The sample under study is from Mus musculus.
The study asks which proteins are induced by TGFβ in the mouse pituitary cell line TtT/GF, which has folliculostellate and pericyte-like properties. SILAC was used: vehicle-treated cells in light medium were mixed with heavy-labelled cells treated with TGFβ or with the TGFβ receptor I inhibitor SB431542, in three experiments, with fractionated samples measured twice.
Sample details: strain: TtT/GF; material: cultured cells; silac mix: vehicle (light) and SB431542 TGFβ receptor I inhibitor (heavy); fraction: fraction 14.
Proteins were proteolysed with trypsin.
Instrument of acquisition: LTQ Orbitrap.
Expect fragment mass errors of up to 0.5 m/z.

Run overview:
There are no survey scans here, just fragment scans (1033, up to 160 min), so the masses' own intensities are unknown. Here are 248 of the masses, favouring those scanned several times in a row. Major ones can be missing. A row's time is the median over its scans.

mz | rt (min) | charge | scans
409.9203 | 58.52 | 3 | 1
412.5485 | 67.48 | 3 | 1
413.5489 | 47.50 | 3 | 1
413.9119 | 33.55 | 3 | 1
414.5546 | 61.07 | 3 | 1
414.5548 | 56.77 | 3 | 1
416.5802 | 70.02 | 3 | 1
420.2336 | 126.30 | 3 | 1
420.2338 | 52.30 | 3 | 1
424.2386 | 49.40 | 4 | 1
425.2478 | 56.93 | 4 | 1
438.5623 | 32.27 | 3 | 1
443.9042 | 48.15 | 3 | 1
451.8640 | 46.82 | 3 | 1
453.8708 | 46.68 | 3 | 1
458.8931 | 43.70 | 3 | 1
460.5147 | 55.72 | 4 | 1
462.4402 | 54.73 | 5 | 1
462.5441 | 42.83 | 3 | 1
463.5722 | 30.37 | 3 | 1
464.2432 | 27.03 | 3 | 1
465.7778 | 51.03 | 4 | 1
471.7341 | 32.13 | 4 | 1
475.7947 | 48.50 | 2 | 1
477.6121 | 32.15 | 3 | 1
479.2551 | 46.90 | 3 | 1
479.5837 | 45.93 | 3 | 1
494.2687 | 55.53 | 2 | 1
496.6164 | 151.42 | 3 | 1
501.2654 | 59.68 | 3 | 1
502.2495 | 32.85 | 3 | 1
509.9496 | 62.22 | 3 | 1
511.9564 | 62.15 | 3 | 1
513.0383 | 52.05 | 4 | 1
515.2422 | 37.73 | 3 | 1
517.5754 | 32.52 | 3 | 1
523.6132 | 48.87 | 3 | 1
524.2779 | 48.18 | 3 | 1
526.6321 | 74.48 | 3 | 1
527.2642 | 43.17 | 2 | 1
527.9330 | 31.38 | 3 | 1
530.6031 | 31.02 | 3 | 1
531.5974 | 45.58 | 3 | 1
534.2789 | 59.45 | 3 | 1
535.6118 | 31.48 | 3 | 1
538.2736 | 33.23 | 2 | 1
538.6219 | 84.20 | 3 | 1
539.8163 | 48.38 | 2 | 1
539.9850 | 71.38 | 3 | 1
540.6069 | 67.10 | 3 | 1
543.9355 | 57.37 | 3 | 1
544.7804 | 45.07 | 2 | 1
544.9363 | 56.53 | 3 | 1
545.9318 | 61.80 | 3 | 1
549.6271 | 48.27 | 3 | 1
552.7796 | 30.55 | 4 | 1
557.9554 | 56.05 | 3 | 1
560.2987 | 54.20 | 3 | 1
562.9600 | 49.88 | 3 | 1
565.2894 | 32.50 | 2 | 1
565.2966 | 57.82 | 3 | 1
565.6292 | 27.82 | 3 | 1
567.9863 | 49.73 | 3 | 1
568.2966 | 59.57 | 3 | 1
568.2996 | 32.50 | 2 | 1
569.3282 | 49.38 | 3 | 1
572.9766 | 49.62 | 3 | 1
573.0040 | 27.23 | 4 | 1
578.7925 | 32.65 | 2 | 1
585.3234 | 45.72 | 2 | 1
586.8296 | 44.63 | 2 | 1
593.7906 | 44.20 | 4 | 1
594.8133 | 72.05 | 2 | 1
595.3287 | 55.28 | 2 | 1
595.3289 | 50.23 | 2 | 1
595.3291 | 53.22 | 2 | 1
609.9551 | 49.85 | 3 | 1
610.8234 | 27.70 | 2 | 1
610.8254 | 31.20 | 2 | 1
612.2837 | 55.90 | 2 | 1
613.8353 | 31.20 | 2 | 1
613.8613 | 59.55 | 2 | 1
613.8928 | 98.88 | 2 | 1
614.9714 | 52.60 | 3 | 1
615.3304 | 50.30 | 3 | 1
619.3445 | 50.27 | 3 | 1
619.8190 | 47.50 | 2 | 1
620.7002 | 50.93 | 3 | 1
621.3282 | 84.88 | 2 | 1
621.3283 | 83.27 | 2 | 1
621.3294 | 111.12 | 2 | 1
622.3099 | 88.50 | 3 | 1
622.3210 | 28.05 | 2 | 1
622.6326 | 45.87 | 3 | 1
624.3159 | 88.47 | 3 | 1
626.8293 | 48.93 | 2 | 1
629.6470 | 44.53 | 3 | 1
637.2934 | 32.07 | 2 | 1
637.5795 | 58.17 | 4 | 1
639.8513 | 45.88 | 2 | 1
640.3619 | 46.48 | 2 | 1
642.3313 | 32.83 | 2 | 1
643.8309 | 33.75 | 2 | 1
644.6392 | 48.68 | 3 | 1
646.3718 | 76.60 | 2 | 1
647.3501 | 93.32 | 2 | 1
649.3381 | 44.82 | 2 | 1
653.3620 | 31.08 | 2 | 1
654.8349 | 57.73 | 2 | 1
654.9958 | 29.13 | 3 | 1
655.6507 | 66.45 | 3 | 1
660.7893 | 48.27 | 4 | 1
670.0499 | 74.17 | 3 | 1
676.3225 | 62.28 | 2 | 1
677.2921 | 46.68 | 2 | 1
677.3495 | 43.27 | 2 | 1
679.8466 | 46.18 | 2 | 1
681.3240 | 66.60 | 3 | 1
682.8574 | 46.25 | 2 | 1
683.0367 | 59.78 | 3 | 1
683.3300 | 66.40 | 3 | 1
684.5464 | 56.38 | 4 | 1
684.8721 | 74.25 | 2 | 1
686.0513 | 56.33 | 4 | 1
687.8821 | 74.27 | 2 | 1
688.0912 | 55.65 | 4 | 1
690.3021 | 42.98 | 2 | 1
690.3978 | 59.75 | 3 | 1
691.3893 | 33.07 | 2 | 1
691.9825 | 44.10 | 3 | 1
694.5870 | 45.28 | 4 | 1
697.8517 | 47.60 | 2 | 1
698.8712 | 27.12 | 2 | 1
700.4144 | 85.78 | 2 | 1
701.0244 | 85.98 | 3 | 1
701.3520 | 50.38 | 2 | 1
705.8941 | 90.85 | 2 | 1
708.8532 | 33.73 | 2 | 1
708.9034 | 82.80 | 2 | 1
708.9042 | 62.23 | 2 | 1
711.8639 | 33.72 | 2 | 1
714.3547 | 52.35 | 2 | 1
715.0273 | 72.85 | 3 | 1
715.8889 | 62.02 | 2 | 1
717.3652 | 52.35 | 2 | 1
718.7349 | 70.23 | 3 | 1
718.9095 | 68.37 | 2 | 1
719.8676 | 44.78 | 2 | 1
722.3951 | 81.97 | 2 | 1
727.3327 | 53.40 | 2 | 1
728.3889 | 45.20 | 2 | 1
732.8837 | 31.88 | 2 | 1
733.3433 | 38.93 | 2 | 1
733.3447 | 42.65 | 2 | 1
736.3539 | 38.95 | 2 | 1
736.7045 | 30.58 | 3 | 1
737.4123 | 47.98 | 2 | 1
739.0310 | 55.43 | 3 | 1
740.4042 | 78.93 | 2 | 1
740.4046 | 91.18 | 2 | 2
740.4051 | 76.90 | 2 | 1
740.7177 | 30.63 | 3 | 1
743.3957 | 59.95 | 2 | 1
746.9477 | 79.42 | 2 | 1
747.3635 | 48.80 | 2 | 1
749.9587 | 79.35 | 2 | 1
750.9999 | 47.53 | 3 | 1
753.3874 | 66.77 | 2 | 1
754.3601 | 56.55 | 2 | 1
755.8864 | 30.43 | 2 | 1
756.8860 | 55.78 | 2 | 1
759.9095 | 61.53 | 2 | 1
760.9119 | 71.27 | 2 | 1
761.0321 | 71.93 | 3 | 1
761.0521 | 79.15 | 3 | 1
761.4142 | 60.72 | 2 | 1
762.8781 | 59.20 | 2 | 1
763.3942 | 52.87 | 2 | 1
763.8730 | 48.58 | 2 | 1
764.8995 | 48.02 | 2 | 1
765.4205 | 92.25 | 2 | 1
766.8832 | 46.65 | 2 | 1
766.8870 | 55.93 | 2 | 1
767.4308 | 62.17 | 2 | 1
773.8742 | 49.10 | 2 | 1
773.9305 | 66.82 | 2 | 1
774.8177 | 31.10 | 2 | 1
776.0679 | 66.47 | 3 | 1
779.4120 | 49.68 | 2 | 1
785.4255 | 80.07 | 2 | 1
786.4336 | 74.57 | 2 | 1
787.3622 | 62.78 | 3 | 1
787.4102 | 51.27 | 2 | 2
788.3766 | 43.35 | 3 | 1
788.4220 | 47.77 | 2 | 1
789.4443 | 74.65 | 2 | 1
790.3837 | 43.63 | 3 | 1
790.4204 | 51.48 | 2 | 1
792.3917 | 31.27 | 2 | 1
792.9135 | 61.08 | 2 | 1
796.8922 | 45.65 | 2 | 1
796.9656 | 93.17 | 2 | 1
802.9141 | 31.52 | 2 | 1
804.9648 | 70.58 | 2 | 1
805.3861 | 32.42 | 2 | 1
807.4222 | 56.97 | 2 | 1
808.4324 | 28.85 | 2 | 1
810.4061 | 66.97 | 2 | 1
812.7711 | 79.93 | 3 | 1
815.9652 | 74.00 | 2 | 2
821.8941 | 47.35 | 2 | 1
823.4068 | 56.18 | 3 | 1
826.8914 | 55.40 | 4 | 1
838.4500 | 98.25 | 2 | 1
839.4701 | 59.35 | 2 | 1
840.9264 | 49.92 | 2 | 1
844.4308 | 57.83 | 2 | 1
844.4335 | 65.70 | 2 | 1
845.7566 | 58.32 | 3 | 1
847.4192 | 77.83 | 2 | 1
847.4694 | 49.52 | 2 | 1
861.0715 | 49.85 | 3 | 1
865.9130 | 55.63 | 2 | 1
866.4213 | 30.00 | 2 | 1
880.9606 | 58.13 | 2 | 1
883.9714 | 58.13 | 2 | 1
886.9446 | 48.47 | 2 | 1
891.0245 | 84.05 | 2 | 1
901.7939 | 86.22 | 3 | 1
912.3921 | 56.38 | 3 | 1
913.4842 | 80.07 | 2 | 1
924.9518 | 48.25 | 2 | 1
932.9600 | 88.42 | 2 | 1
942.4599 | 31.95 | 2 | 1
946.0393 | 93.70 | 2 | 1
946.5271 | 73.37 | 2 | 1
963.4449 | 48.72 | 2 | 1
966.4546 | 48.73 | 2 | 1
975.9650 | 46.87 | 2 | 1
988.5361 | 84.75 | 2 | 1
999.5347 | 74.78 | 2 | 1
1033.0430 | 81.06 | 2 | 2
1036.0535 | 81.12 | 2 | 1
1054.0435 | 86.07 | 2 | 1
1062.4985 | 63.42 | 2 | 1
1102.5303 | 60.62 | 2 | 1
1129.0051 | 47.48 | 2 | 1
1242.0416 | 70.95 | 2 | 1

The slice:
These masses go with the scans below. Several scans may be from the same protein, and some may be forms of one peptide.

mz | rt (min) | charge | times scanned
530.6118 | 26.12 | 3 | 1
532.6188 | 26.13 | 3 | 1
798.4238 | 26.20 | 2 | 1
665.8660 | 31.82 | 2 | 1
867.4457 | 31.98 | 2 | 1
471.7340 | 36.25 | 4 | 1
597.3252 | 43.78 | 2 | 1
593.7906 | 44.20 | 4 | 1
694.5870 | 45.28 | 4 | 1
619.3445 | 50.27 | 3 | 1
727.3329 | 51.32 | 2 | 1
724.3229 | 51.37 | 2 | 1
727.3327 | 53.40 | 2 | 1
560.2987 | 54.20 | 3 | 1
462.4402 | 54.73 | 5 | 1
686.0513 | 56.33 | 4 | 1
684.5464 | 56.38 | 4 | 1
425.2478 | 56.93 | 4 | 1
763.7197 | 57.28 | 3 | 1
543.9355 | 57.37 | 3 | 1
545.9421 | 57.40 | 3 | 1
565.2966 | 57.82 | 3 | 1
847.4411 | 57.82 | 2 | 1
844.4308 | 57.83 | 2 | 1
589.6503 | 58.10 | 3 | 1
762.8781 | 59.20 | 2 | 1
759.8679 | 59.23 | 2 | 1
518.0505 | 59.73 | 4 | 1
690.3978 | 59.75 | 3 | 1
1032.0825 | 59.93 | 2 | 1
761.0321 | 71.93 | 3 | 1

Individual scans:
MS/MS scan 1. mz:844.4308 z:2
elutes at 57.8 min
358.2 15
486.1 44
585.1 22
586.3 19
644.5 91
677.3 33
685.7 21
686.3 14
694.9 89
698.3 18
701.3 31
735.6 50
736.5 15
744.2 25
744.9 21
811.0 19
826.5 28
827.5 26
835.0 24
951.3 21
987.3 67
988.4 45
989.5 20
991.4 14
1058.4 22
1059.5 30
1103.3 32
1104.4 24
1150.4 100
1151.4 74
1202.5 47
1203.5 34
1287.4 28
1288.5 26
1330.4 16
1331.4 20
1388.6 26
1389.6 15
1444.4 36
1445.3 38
Ion assignments: y10 at 1150.4; y11(2+) at 644.5; y12(2+) at 694.9; y10 isotope at 1151.4; y9 at 987.3; b10 at 1202.5; y9 isotope at 988.4; y5 at 486.1; b13 isotope at 1445.3; b13 at 1444.4; b10 isotope at 1203.5; b9 at 1103.3; b6 at 701.3; y11 at 1287.4; y12 at 1388.6; y11 isotope at 1288.5; y13(2+) at 744.2; b9 isotope at 1104.4; y6 at 585.1; y12-H2O(2+) at 685.7; y7 at 698.3; b12 at 1330.4; y3 at 358.2; y12 isotope at 1389.6
Leading candidate: SLVTHYC[+57.0215]ELVGANPK, confident, 99%

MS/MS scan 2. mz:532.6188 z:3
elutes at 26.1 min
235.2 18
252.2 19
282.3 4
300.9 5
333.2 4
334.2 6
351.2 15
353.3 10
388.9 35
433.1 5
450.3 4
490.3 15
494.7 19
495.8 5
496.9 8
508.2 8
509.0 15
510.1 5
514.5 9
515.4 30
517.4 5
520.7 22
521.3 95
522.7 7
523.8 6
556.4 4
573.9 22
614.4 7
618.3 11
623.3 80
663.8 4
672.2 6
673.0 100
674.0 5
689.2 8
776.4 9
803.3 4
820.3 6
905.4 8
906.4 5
Ion assignments: y12(2+) at 673.0; y11(2+) at 623.3; y7(2+) at 388.9; y10(2+) at 573.9; y13(3+) at 494.7; b2 at 252.2; b2-NH3 at 235.2; y4 at 490.3; b3 at 351.2; y5 at 618.3; y3 at 353.3; y7 at 776.4; y8 at 905.4; y6 at 689.2; b3-NH3 at 334.2; b7 at 820.3; y9(2+) at 517.4; y8 isotope at 906.4; b4 at 450.3; b3-H2O at 333.2
Leading candidate: NHVVLQESAQHATR[+6.0201], confident, 99%

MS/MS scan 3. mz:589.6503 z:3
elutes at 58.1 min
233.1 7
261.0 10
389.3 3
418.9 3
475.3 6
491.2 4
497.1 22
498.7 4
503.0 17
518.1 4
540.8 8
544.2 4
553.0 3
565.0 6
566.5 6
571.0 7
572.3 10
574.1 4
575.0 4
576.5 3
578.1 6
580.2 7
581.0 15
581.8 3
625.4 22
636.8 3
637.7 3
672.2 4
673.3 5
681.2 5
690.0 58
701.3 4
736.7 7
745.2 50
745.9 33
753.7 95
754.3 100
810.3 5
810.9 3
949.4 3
Ion assignments: y12(2+) at 754.3; y11(2+) at 690.0; y12-H2O(3+) at 497.1; y10(2+) at 625.4; y12(3+) at 503.0; b2 at 261.0; a2 at 233.1; y7(2+) at 475.3; y5 at 673.3; y13(2+) at 810.3; b4 at 518.1; b6-H2O at 701.3; b3 at 389.3; y7 at 949.4
Leading candidate: FLQESNVLYQHNLR[+6.0201], confident, 99%

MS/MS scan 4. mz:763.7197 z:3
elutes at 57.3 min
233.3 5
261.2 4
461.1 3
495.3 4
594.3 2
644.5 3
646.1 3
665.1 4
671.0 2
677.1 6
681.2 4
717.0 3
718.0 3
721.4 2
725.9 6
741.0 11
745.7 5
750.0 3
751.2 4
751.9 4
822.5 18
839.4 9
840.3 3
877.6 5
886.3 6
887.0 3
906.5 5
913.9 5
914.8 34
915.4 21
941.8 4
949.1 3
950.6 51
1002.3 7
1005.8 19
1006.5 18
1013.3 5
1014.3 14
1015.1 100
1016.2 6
Ion assignments: y18(2+) at 1015.1; y17(2+) at 950.6; y16(2+) at 914.8; b18(2+) or y18-H2O(2+) at 1005.8; y14(2+) at 822.5; y13(2+) at 741.0; y8 at 839.4; y15(2+) at 886.3; b12(2+) at 725.9; b2 at 261.2; y6 at 681.2; y4 at 495.3; b11(2+) at 644.5; y8 isotope at 840.3; b4 at 461.1; b6 at 646.1; y5 at 594.3
Leading candidate: FIEAGQYNNHLYGTSVQSVR[+6.0201], confident, 99%

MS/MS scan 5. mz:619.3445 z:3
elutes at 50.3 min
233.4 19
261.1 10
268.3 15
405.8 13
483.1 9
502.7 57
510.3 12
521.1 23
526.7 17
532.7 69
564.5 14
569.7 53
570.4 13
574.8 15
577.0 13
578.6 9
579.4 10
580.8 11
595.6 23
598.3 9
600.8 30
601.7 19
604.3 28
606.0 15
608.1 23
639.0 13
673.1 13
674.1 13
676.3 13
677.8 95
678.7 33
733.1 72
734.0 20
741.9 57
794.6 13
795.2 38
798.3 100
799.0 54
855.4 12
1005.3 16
Ion assignments: y13(2+) at 798.3; y11(2+) at 677.8; y13(3+) at 532.7; y8(2+) at 502.7; y12(2+) at 741.9; y9(2+) at 569.7; b13(2+) at 795.2; y2 at 268.3; y6(2+) at 405.8; b11(2+) at 674.1; y4 at 510.3; y14(2+) at 855.4; b2 at 261.1
Leading candidate: FIIQSEK[+6.0201]PPHYLESR[+6.0201], confident, 99%

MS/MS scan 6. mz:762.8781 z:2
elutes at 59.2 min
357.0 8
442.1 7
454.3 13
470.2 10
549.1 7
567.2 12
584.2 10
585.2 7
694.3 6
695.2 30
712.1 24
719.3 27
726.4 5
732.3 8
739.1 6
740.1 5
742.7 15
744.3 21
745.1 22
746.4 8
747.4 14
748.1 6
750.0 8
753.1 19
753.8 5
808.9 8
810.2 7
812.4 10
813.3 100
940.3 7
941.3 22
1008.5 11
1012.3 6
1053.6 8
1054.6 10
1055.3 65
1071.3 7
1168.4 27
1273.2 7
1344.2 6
Ion assignments: y7 at 813.3; y9 at 1055.3; b7-NH3 at 695.2; y10 at 1168.4; b7 at 712.1; y8 at 941.3; y4 at 454.3; b6-NH3 or y5-H2O at 567.2; b5 at 470.2; b6 at 584.2; b10-NH3 at 1054.6; b4 at 357.0; b9 at 940.3; b10 at 1071.3; a5 at 442.1; b12 at 1273.2; b7-H2O at 694.3; p-H2O(2+) at 753.8
Leading candidate: AGEVINQPMMMAAR[+6.0201], confident, 99%

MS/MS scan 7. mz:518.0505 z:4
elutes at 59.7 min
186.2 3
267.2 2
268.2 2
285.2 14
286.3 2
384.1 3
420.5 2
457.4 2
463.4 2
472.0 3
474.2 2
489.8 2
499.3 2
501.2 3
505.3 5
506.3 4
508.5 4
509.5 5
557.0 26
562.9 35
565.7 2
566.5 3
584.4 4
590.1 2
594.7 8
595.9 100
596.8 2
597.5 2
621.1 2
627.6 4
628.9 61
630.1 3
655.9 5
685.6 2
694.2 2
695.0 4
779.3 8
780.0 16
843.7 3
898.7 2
Ion assignments: y16(3+) at 595.9; y17(3+) at 628.9; y15(3+) at 562.9; b3 at 285.2; y14(2+) at 779.3; y5 at 627.6; y13(3+) at 501.2; y15(2+) at 843.7; b2 at 186.2; b4 at 384.1
Leading candidate: NAVVQGLEQPHGLVVHPLR[+6.0201], confident, 99%

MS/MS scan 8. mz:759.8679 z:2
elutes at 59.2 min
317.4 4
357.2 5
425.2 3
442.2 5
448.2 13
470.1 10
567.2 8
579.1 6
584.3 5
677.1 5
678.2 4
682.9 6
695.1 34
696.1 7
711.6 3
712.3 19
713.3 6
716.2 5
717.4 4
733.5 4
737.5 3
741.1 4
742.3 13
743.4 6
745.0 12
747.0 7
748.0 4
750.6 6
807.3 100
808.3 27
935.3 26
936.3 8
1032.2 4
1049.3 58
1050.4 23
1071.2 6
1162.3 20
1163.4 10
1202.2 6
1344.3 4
Against scan 6, this peptide measures about 6.02 Da lighter. Shared peaks include that scan's b4, b5, b6, b7 and b10. Moved by the same mass: scan 6's y4 to 448.2, y7 to 807.3, y8 to 935.3, y9 to 1049.3, y10 to 1162.3.
Ion assignments: y7 at 807.3; y9 at 1049.3; y7 isotope at 808.3; y8 at 935.3; y9 isotope at 1050.4; y10 at 1162.3; b7 at 712.3; y4 at 448.2; y10 isotope at 1163.4; b5 at 470.1; b6-NH3 at 567.2; y8 isotope at 936.3; p-H2O(2+) at 750.6; y5 at 579.1; b10 at 1071.2; b7 isotope at 713.3; b4 at 357.2; a5 at 442.2; b6 at 584.3; y9-NH3 at 1032.2
Leading candidate: AGEVINQPMMMAAR, confident, 99%

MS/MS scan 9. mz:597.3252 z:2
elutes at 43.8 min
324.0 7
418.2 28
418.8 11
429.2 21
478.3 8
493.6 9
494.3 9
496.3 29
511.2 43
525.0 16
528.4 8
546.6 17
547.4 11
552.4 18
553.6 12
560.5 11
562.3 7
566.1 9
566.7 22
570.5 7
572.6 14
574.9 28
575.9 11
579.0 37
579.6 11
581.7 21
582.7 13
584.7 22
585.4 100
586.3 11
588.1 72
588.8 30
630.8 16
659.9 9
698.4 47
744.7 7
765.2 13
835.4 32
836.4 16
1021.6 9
Ion assignments: y5 at 585.4; p-H2O(2+) at 588.1; y6 at 698.4; y9(2+) at 511.2; y7 at 835.4; b5 at 496.3; y7(2+) at 418.2; y3 at 429.2; y7 isotope at 836.4; b8 at 765.2; y5 isotope at 586.3; y9 at 1021.6; b5-H2O at 478.3; y4 at 528.4
Leading candidate: TAGEHLGVTFR[+6.0201], confident, 99%

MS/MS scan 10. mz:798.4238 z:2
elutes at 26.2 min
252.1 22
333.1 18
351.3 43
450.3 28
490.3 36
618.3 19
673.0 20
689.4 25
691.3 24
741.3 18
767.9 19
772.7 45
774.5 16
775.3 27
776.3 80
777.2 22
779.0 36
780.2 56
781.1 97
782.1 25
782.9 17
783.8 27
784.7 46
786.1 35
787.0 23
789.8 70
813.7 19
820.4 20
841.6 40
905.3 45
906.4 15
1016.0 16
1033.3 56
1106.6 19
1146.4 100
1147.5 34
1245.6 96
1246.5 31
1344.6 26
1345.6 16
The same neutral mass as scan 2, at another charge and at about the same time. Recurring here: that scan's b4, b7, y4, y5, y6, y7, y8 and y12(2+).
Ion assignments: y10 at 1146.4; y11 at 1245.6; y7 at 776.3; p-H2O(2+) at 789.8; y9 at 1033.3; y8 at 905.3; b3 at 351.3; y4 at 490.3; y10 isotope at 1147.5; y11 isotope at 1246.5; b4 at 450.3; y12 at 1344.6; y6 at 689.4; b6 at 691.3; y7 isotope at 777.2; b2 at 252.1; b7 at 820.4; y12(2+) at 673.0; b10 at 1106.6; y5 at 618.3; b3-H2O at 333.1; y13(2+) at 741.3; y12 isotope at 1345.6; y8 isotope at 906.4
Leading candidate: NHVVLQESAQHATR[+6.0201], confident, 99%

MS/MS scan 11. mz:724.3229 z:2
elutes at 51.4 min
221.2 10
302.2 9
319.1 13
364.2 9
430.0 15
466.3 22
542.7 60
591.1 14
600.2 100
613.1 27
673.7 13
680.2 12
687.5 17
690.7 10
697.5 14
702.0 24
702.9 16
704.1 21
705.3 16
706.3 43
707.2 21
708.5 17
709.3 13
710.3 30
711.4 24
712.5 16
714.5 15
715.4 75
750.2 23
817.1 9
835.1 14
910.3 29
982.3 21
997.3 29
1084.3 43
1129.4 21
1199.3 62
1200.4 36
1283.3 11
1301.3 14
Ion assignments: y10(2+) at 600.2; p-H2O(2+) at 715.4; y10 at 1199.3; y9(2+) at 542.7; y9 at 1084.3; y7 at 910.3; y8 at 997.3; y5 at 613.1; y6 at 750.2; y4 at 466.3; b9 at 1129.4; b8 at 982.3; b11 at 1301.3; b7 at 835.1; y3 at 319.1; y11(2+) at 673.7; b6-H2O at 680.2; b11-H2O at 1283.3; a2 at 221.2; b3 at 364.2; b7-H2O at 817.1
Leading candidate: TFDSSC[+57.0215]HFFATK, confident, 99%

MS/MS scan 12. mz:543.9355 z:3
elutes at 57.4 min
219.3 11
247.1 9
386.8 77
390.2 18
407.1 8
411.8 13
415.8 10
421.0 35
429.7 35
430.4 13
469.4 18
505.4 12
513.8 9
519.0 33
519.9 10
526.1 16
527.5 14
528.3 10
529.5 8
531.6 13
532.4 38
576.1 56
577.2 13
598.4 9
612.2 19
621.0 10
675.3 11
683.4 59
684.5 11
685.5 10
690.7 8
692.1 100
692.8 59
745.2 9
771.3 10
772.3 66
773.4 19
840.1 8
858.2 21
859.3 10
Ion assignments: y12(2+) at 692.1; y7(2+) at 386.8; y7 at 772.3; y5 at 576.1; b7(2+) at 429.7; b7 at 858.2; y7 isotope at 773.4; y4 at 390.2; b9(2+) at 527.5; y5 isotope at 577.2; y8(2+) at 430.4; y6 at 675.3; b10(2+) at 621.0; b6 at 771.3; b2 at 247.1; b7-H2O at 840.1
Leading candidate: FVIHC[+57.0215]NSPVWGADK, confident, 99%

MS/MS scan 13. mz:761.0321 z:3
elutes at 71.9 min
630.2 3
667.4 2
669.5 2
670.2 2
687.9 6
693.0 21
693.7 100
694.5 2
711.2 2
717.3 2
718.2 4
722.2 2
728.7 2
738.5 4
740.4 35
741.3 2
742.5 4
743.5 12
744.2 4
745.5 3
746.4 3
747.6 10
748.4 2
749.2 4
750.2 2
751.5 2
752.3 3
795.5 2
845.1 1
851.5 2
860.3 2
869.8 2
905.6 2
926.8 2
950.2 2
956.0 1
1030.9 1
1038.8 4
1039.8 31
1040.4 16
Ion assignments: y18(3+) at 693.7; y18(2+) at 1039.8; y7-H2O at 743.5; y6 at 630.2; y8 at 860.3
Leading candidate: TTPEYVFHC[+57.0215]QSAVMSATFAK[+6.0201], confident, 99%

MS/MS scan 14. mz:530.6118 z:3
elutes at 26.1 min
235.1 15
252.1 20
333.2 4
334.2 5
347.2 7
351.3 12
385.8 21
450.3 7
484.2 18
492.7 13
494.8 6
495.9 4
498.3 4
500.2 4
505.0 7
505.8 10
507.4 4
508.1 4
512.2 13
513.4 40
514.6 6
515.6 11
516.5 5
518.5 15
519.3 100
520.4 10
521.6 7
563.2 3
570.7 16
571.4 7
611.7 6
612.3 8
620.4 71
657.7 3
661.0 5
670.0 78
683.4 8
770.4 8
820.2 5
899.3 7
Relative to scan 10, the neutral mass is about 6.02 Da lighter. Recurring here: that scan's b2 and b3. Shifted by that mass: that scan's y4 to 484.2, y5 to 612.3, y6 to 683.4, y7 to 770.4, y8 to 899.3.
Ion assignments: y12(2+) at 670.0; y11(2+) at 620.4; y7(2+) at 385.8; b2 at 252.1; y4 at 484.2; y10(2+) at 570.7; b2-NH3 at 235.1; y13(3+) at 492.7; b3 at 351.3; y5 at 612.3; y7 at 770.4; y6 at 683.4; y8 at 899.3; y3 at 347.2; b3-NH3 at 334.2; b5 at 563.2
Leading candidate: NHVVLQESAQHATR, confident, 99%

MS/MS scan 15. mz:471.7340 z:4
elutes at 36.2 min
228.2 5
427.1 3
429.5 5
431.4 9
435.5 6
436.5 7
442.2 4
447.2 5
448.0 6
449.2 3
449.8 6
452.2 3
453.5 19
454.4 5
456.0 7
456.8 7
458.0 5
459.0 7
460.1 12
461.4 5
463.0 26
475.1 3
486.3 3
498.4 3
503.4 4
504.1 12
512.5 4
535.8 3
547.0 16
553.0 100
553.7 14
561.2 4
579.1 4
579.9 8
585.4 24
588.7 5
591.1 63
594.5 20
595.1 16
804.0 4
Ion assignments: no assignments
Leading candidate: no peptide assigned

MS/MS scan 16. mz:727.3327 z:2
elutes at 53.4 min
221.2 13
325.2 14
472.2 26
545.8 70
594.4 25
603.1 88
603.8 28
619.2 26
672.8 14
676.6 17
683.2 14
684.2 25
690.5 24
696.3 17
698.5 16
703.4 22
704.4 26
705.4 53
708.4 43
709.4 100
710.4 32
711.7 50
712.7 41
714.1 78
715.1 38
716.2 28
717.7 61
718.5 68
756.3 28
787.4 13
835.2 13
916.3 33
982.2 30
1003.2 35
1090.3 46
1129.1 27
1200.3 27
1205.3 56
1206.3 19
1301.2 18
Against scan 11, the neutral mass is about 6.02 Da heavier. The peaks in common include scan 11's b7, b8, b9 and b11. Moved by the same mass: scan 11's y3 to 325.2, y4 to 472.2, y5 to 619.2, y6 to 756.3, y7 to 916.3.
Ion assignments: y10(2+) at 603.1; y9(2+) at 545.8; p-H2O(2+) at 718.5; y10 at 1205.3; y9 at 1090.3; y8 at 1003.2; y7 at 916.3; b8 at 982.2; y6 at 756.3; b9 at 1129.1; b10 at 1200.3; y5 at 619.2; y4 at 472.2; y10 isotope at 1206.3; b11 at 1301.2; y11(2+) at 676.6; y3 at 325.2; b7 at 835.2
Leading candidate: TFDSSC[+57.0215]HFFATK[+6.0201], confident, 99%

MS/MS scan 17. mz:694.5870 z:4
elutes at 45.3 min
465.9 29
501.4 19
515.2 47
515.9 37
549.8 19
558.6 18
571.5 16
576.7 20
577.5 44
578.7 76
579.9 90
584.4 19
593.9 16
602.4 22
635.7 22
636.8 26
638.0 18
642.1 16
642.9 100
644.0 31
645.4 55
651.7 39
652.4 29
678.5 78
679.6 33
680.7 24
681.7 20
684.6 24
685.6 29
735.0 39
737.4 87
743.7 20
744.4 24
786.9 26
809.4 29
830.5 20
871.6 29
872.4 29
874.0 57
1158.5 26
Ion assignments: y11(2+) at 579.9; y14(2+) at 737.4; b13-H2O(2+) at 678.5; y17(2+) at 874.0; y12(2+) at 645.4; b9(2+) at 515.2; b12(2+) at 651.7; b14-H2O(2+) at 735.0; b15(2+) at 809.4; y8-H2O at 872.4; b8(2+) at 465.9; y15(2+) at 786.9; y11 at 1158.5; b11(2+) at 602.4; b14(2+) at 743.7; y16(2+) at 830.5
Leading candidate: TMHGHDHNVSSVAIMPNGDHIVSASR[+6.0201], probable, 90%

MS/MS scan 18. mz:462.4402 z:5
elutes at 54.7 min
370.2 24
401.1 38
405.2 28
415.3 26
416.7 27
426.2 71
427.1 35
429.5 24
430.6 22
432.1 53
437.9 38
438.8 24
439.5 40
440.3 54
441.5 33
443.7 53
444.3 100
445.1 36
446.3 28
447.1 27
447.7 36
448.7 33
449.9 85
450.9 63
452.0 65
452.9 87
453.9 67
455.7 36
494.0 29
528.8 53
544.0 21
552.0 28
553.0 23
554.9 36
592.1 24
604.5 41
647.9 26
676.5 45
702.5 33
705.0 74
Ion assignments: y13(2+) at 705.0; y12(2+) at 676.5; y10(2+) at 604.5; b4-NH3 at 405.2; y11(2+) at 647.9; b7(2+) at 415.3
Leading candidate: VQGHDYEAGGSVIHPLNLHMK[+6.0201], likely, 70%; or another sequence or form, unlikely, 30%

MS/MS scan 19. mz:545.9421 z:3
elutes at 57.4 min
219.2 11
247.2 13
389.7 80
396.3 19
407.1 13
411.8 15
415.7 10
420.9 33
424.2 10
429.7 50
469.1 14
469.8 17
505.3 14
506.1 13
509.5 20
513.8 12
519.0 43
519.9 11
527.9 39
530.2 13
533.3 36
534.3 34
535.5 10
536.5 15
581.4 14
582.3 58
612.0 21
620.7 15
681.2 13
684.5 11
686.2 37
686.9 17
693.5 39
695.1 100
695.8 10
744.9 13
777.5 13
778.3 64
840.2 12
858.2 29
Against scan 12, the neutral mass is about 6.02 Da heavier. Recurring here: scan 12's b2, b7, b7(2+), b9(2+) and b10(2+). Shifted by that mass, divided by the ion's charge: that scan's y4 to 396.3, y5 to 582.3, y6 to 681.2, y7 to 778.3, y7(2+) to 389.7.
Ion assignments: y12(2+) at 695.1; y7(2+) at 389.7; y7 at 778.3; y5 at 582.3; b7(2+) at 429.7; b9(2+) at 527.9; b7 at 858.2; y4 at 396.3; b10(2+) at 620.7; y6 at 681.2; b2 at 247.2; y13(2+) at 744.9; a2 at 219.2
Leading candidate: FVIHC[+57.0215]NSPVWGADK[+6.0201], confident, 99%

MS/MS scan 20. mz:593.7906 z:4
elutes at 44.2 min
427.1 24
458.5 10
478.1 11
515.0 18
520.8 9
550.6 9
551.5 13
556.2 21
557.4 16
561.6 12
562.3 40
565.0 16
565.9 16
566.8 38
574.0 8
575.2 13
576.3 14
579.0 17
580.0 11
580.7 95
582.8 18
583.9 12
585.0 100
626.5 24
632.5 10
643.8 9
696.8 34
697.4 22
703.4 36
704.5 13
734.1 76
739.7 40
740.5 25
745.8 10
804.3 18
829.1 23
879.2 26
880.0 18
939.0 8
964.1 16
Ion assignments: y6 at 703.4; y4 at 427.1; y14(2+) at 829.1; y5 at 556.2; y7 at 804.3; y6 isotope at 704.5; b4 at 478.1
Leading candidate: HQLVHTGEK[+6.0201]PFQC[+57.0215]TFEGC[+57.0215]GK[+6.0201], confident, 99%

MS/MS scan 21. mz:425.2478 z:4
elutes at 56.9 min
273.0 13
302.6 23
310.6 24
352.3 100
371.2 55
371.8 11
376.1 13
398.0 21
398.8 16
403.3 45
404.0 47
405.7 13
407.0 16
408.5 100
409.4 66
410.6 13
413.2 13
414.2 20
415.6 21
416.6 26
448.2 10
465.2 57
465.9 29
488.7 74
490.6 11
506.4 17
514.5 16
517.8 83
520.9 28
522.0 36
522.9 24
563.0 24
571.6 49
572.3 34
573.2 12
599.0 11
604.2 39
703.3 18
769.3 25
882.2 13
Ion assignments: y7(2+) at 352.3; y8(2+) at 408.5; y15(3+) at 517.8; y14(3+) at 488.7; y9(2+) at 465.2; y6 at 604.2; y10(2+) at 522.0; b7 at 769.3; y9(3+) at 310.6; y6(2+) at 302.6; y7 at 703.3; y12(3+) at 405.7; y8(3+) at 273.0; b5 or y12-H2O(2+) at 599.0; y4 at 448.2
Leading candidate: FSDK[+6.0201]DGLLIVGVHSAK[+6.0201], confident, 99%

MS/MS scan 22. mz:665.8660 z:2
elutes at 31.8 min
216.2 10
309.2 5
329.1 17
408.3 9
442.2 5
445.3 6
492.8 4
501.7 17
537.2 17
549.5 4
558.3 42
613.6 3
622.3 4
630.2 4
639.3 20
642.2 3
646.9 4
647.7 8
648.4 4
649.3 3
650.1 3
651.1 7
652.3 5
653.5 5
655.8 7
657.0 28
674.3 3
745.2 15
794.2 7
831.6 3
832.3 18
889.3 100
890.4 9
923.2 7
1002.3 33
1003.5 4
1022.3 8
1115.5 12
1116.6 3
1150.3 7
Ion assignments: y8 at 889.3; y10(2+) at 558.3; y9 at 1002.3; p-H2O(2+) at 657.0; b7-H2O at 639.3; y7 at 832.3; y4 at 537.2; b3 at 329.1; y9(2+) at 501.7; y6 at 745.2; y10 at 1115.5; b2 at 216.2; y3 at 408.3; y8 isotope at 890.4; b10 at 1022.3; b8 at 794.2; b11 at 1150.3; b9 at 923.2; y8(2+) at 445.3; y2 at 309.2; b4 at 442.2; y11(2+) at 622.3; y5 at 674.3; y10 isotope at 1116.6
Leading candidate: SQLLGSAHEVQR[+6.0201], confident, 99%

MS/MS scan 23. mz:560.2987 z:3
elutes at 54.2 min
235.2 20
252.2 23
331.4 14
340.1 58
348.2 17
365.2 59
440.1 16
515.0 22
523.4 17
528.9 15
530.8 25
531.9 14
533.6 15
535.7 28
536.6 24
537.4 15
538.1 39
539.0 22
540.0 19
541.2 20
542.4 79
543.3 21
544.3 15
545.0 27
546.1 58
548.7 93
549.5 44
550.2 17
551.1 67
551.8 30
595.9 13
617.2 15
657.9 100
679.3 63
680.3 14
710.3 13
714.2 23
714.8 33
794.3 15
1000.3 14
Ion assignments: y11(2+) at 657.9; y5 at 679.3; b3 at 365.2; y5(2+) at 340.1; y12(2+) at 714.8; b2 at 252.2; b3-NH3 at 348.2; y6 at 794.3; y5 isotope at 680.3; b9 at 1000.3
Leading candidate: NHLPVPNLDPHTYR[+6.0201], likely, 70%; or another sequence or form, unlikely, 30%

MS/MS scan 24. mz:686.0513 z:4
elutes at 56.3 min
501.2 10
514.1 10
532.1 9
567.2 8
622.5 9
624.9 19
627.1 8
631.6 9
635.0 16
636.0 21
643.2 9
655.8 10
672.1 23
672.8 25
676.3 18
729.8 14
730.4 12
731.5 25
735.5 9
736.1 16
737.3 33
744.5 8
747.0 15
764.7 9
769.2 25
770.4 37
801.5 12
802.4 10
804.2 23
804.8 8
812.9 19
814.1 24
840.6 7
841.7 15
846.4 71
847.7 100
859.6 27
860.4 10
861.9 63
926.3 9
Ion assignments: y21(3+) at 847.7; y14(2+) at 861.9; y19(3+) at 770.4; y18(3+) at 737.3; y12(2+) at 747.0; b5 at 532.1; y15(2+) at 926.3; b14(2+) or y13(2+) at 804.8
Leading candidate: SLTMVEDNEDDDEDGEELLHHHR[+6.0201], confident, 99%

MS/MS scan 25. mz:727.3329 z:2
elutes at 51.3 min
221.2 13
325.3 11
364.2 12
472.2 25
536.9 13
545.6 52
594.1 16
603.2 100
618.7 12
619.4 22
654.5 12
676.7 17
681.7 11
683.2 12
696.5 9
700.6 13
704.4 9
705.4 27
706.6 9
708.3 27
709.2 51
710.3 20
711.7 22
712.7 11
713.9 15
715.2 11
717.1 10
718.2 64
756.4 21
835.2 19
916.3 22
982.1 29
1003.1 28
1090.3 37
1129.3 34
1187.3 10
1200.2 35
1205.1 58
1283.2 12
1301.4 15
The same precursor as scan 16, but 2 min earlier. Shared peaks include scan 16's y6, y7, y8, y9, y9(2+), y10, y10(2+) and y11(2+).
Ion assignments: y10(2+) at 603.2; p-H2O(2+) at 718.2; y10 at 1205.1; y9(2+) at 545.6; y9 at 1090.3; b10 at 1200.2; b9 at 1129.3; b8 at 982.1; y8 at 1003.1; y4 at 472.2; y5 at 619.4; y7 at 916.3; y6 at 756.4; b7 at 835.2; y11(2+) at 676.7; b11 at 1301.4; y10-H2O at 1187.3
Leading candidate: TFDSSC[+57.0215]HFFATK[+6.0201], confident, 99%

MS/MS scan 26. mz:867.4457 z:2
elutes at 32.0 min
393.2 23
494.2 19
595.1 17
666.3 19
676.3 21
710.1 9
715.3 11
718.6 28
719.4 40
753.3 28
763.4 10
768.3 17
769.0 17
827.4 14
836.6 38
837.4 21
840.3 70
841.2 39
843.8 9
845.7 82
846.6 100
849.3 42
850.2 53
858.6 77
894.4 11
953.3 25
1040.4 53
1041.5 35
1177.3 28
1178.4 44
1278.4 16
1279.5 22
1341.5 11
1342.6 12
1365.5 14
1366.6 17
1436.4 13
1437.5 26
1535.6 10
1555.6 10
Ion assignments: p-H2O(2+) at 858.6; y8 at 840.3; y10 at 1040.4; y8 isotope at 841.2; y10 isotope at 1041.5; y14(2+) at 718.6; y7 at 753.3; y9 at 953.3; y3 at 393.2; b7-H2O at 676.3; y4 at 494.2; y6 at 666.3; y5 at 595.1; y15(2+) or b16-H2O(2+) at 768.3; y12 at 1278.4; y13 at 1365.5; b9 at 894.4; b14 at 1341.5; b8-H2O at 763.4; y15 or b16-H2O at 1535.6
Leading candidate: TPVASTHSISSATTPDR[+6.0201], confident, 99%

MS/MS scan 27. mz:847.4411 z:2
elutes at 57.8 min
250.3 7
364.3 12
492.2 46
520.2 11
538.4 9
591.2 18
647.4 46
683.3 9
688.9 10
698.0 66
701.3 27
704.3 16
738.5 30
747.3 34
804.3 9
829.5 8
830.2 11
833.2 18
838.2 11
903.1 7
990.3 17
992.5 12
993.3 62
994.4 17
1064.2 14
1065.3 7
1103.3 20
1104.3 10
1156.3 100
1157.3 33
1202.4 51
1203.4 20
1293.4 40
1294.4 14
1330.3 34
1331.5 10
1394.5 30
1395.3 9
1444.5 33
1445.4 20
Relative to scan 1, this peptide measures about 6.02 Da heavier. The peaks in common include scan 1's b6, b9, b10, b12 and b13. Moved by the same mass: that scan's y3 to 364.3, y5 to 492.2, y6 to 591.2, y7 to 704.3, y9 to 993.3.
Ion assignments: y10 at 1156.3; y12(2+) at 698.0; y9 at 993.3; b10 at 1202.4; y11(2+) at 647.4; y5 at 492.2; y11 at 1293.4; y13(2+) at 747.3; b12 at 1330.3; b13 at 1444.5; y10 isotope at 1157.3; y12 at 1394.5; b6 at 701.3; b13 isotope at 1445.4; b10 isotope at 1203.4; b9 at 1103.3; y8 at 833.2; y6 at 591.2; y9 isotope at 994.4; b8 at 990.3; y7 at 704.3; y11 isotope at 1294.4; y3 at 364.3; b5-H2O at 520.2; p-H2O(2+) at 838.2; b12 isotope at 1331.5; y12-H2O(2+) at 688.9; b9 isotope at 1104.3; y14(2+) at 804.3; b6-H2O at 683.3; y12 isotope at 1395.3
Leading candidate: SLVTHYC[+57.0215]ELVGANPK[+6.0201], confident, 99%

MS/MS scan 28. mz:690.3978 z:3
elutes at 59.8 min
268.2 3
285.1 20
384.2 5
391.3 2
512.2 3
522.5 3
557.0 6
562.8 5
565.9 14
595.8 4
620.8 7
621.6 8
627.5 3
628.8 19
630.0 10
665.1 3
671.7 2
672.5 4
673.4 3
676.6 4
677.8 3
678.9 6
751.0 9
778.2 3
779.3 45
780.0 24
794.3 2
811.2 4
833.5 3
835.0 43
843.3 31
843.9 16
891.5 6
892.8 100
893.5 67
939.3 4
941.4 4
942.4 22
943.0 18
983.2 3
Same neutral mass as scan 7, at another charge and at about the same time. Shared peaks include scan 7's b3, b4, y5, y14(2+), y15(2+) and y17(3+).
Ion assignments: y16(2+) at 892.8; y14(2+) at 779.3; y15(2+) at 843.3; y17(2+) at 942.4; b3 at 285.1; y17(3+) at 628.8; y10(2+) at 565.9; y13(2+) at 751.0; b4 at 384.2; b13(2+) at 672.5; b9 at 939.3; y5 at 627.5; b5 at 512.2; y3 at 391.3; b8-NH3 at 794.3
Leading candidate: NAVVQGLEQPHGLVVHPLR[+6.0201], confident, 99%

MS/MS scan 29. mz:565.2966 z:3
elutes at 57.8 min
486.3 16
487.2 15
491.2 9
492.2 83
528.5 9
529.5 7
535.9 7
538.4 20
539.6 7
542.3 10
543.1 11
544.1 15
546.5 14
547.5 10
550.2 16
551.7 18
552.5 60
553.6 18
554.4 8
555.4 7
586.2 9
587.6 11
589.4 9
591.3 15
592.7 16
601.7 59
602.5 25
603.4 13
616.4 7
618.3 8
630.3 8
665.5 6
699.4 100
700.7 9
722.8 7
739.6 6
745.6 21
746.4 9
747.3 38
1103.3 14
Same neutral mass as scan 27, in a different charge state and at about the same time. Recurring here: scan 27's b9, y5, y6 and y13(2+).
Ion assignments: y5 at 492.2; b9(2+) at 552.5; b10(2+) at 601.7; y13(2+) at 747.3; b5 at 538.4; y6 at 591.3; b9 at 1103.3; b11(2+) at 630.3; b13(2+) at 722.8
Leading candidate: SLVTHYC[+57.0215]ELVGANPK[+6.0201], confident, 99%

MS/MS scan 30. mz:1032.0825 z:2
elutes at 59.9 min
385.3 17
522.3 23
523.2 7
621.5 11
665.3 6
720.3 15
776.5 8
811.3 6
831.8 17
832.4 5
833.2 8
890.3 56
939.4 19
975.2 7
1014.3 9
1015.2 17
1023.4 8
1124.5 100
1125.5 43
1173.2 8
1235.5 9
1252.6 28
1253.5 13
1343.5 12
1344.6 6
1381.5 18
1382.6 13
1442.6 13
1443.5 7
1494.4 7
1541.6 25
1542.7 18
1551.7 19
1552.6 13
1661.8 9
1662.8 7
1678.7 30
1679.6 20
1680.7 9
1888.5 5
Relative to scan 28, this peptide measures about 6.02 Da lighter. Shared peaks include that scan's b9. Shifted by that mass, divided by the ion's charge: that scan's y3 to 385.3, y5 to 621.5, y14(2+) to 776.5.
Ion assignments: y10 at 1124.5; y8 at 890.3; y10 isotope at 1125.5; b16 at 1678.7; y11 at 1252.6; b15 at 1541.6; y4 at 522.3; b9 at 939.4; y14 at 1551.7; y12 at 1381.5; b15 isotope at 1542.7; y3 at 385.3; y6 at 720.3; y11 isotope at 1253.5; y12 isotope at 1382.6; b14 at 1442.6; y14 isotope at 1552.6; b13 at 1343.5; y5 at 621.5; y15-H2O or b16-NH3 at 1661.8; y11-NH3 at 1235.5; y14(2+) at 776.5; y7 at 833.2; b11 at 1173.2; b14 isotope at 1443.5; y18(2+) at 975.2; y4 isotope at 523.2; b8 at 811.3; b13 isotope at 1344.6; b7-NH3 at 665.3
Leading candidate: NAVVQGLEQPHGLVVHPLR, confident, 99%

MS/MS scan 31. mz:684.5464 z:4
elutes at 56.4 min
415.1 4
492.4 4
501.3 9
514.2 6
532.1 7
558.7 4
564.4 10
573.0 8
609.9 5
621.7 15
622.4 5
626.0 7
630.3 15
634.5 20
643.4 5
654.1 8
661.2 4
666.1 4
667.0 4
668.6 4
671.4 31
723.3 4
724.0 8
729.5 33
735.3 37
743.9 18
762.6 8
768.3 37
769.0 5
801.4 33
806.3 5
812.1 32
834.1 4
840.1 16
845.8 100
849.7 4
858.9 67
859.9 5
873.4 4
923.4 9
Against scan 24, the neutral mass is about 6.02 Da lighter. Shifted by that mass, divided by the ion's charge: that scan's y12(2+) to 743.9, y14(2+) to 858.9, y19(3+) to 768.3, y21(3+) to 845.8.
Ion assignments: y21(3+) at 845.8; y14(2+) at 858.9; y19(3+) at 768.3; y13(2+) at 801.4; y12(2+) at 743.9; y10(2+) at 621.7; y9(2+) at 564.4; y15(2+) or y7-H2O at 923.4; y14(3+) at 573.0; b5-H2O at 514.2; b6-H2O at 643.4; b4-H2O at 415.1; b6 at 661.2; b8-NH3 at 873.4
Leading candidate: SLTMVEDNEDDDEDGEELLHHHR, confident, 99%

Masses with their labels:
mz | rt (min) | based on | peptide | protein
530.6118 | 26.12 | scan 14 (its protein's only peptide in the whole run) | NHVVLQESAQHATR | Cwf19l1 (rests on one peptide)
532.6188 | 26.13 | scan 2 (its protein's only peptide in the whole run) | NHVVLQESAQHATR[+6.0201] | Cwf19l1 (rests on one peptide)
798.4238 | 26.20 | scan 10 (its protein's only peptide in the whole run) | NHVVLQESAQHATR[+6.0201] | Cwf19l1 (rests on one peptide)
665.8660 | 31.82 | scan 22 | SQLLGSAHEVQR[+6.0201] | Sptan1
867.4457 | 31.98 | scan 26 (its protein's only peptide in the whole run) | TPVASTHSISSATTPDR[+6.0201] | Mark3 (rests on one peptide)
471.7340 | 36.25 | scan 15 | unknown | -
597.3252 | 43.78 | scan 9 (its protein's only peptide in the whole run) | TAGEHLGVTFR[+6.0201] | Mpp2 (rests on one peptide)
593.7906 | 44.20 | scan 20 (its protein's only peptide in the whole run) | HQLVHTGEK[+6.0201]PFQC[+57.0215]TFEGC[+57.0215]GK[+6.0201] | Yy1 (rests on one peptide)
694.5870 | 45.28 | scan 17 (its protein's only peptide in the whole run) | TMHGHDHNVSSVAIMPNGDHIVSASR[+6.0201] | Pafah1b1 (rests on one peptide)
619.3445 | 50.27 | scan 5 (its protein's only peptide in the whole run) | FIIQSEK[+6.0201]PPHYLESR[+6.0201] | Ide (rests on one peptide)
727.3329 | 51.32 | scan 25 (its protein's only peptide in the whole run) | TFDSSC[+57.0215]HFFATK[+6.0201] | Sparc (rests on one peptide)
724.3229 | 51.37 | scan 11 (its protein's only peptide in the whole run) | TFDSSC[+57.0215]HFFATK | Sparc (rests on one peptide)
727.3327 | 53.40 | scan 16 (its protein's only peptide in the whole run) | TFDSSC[+57.0215]HFFATK[+6.0201] | Sparc (rests on one peptide)
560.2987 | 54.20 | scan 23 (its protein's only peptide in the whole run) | NHLPVPNLDPHTYR[+6.0201] (uncertain) | Suox, if the peptide is right (rests on one peptide)
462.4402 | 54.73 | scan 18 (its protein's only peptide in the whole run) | VQGHDYEAGGSVIHPLNLHMK[+6.0201] (uncertain) | Pcyox1, if the peptide is right (rests on one peptide)
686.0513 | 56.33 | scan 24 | SLTMVEDNEDDDEDGEELLHHHR[+6.0201] | Lmna
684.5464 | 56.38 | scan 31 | SLTMVEDNEDDDEDGEELLHHHR | Lmna
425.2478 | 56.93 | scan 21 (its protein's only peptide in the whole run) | FSDK[+6.0201]DGLLIVGVHSAK[+6.0201] | Nhlrc2 (rests on one peptide)
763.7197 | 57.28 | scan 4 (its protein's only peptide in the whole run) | FIEAGQYNNHLYGTSVQSVR[+6.0201] | Dlg1 (rests on one peptide)
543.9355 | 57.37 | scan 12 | FVIHC[+57.0215]NSPVWGADK | Macroh2a1
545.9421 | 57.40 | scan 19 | FVIHC[+57.0215]NSPVWGADK[+6.0201] | Macroh2a1
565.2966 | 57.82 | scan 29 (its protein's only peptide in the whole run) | SLVTHYC[+57.0215]ELVGANPK[+6.0201] | Scyl1 (rests on one peptide)
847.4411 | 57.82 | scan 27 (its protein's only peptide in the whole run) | SLVTHYC[+57.0215]ELVGANPK[+6.0201] | Scyl1 (rests on one peptide)
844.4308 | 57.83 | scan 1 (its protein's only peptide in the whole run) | SLVTHYC[+57.0215]ELVGANPK | Scyl1 (rests on one peptide)
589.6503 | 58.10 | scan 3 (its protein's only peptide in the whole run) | FLQESNVLYQHNLR[+6.0201] | Stat3 (rests on one peptide)
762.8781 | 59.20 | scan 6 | AGEVINQPMMMAAR[+6.0201] | Vcl
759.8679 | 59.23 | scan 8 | AGEVINQPMMMAAR | Vcl
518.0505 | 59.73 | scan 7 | NAVVQGLEQPHGLVVHPLR[+6.0201] | Lrp1
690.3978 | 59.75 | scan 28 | NAVVQGLEQPHGLVVHPLR[+6.0201] | Lrp1
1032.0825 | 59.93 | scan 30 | NAVVQGLEQPHGLVVHPLR | Lrp1
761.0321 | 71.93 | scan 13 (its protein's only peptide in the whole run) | TTPEYVFHC[+57.0215]QSAVMSATFAK[+6.0201] | Dync1i2 (rests on one peptide)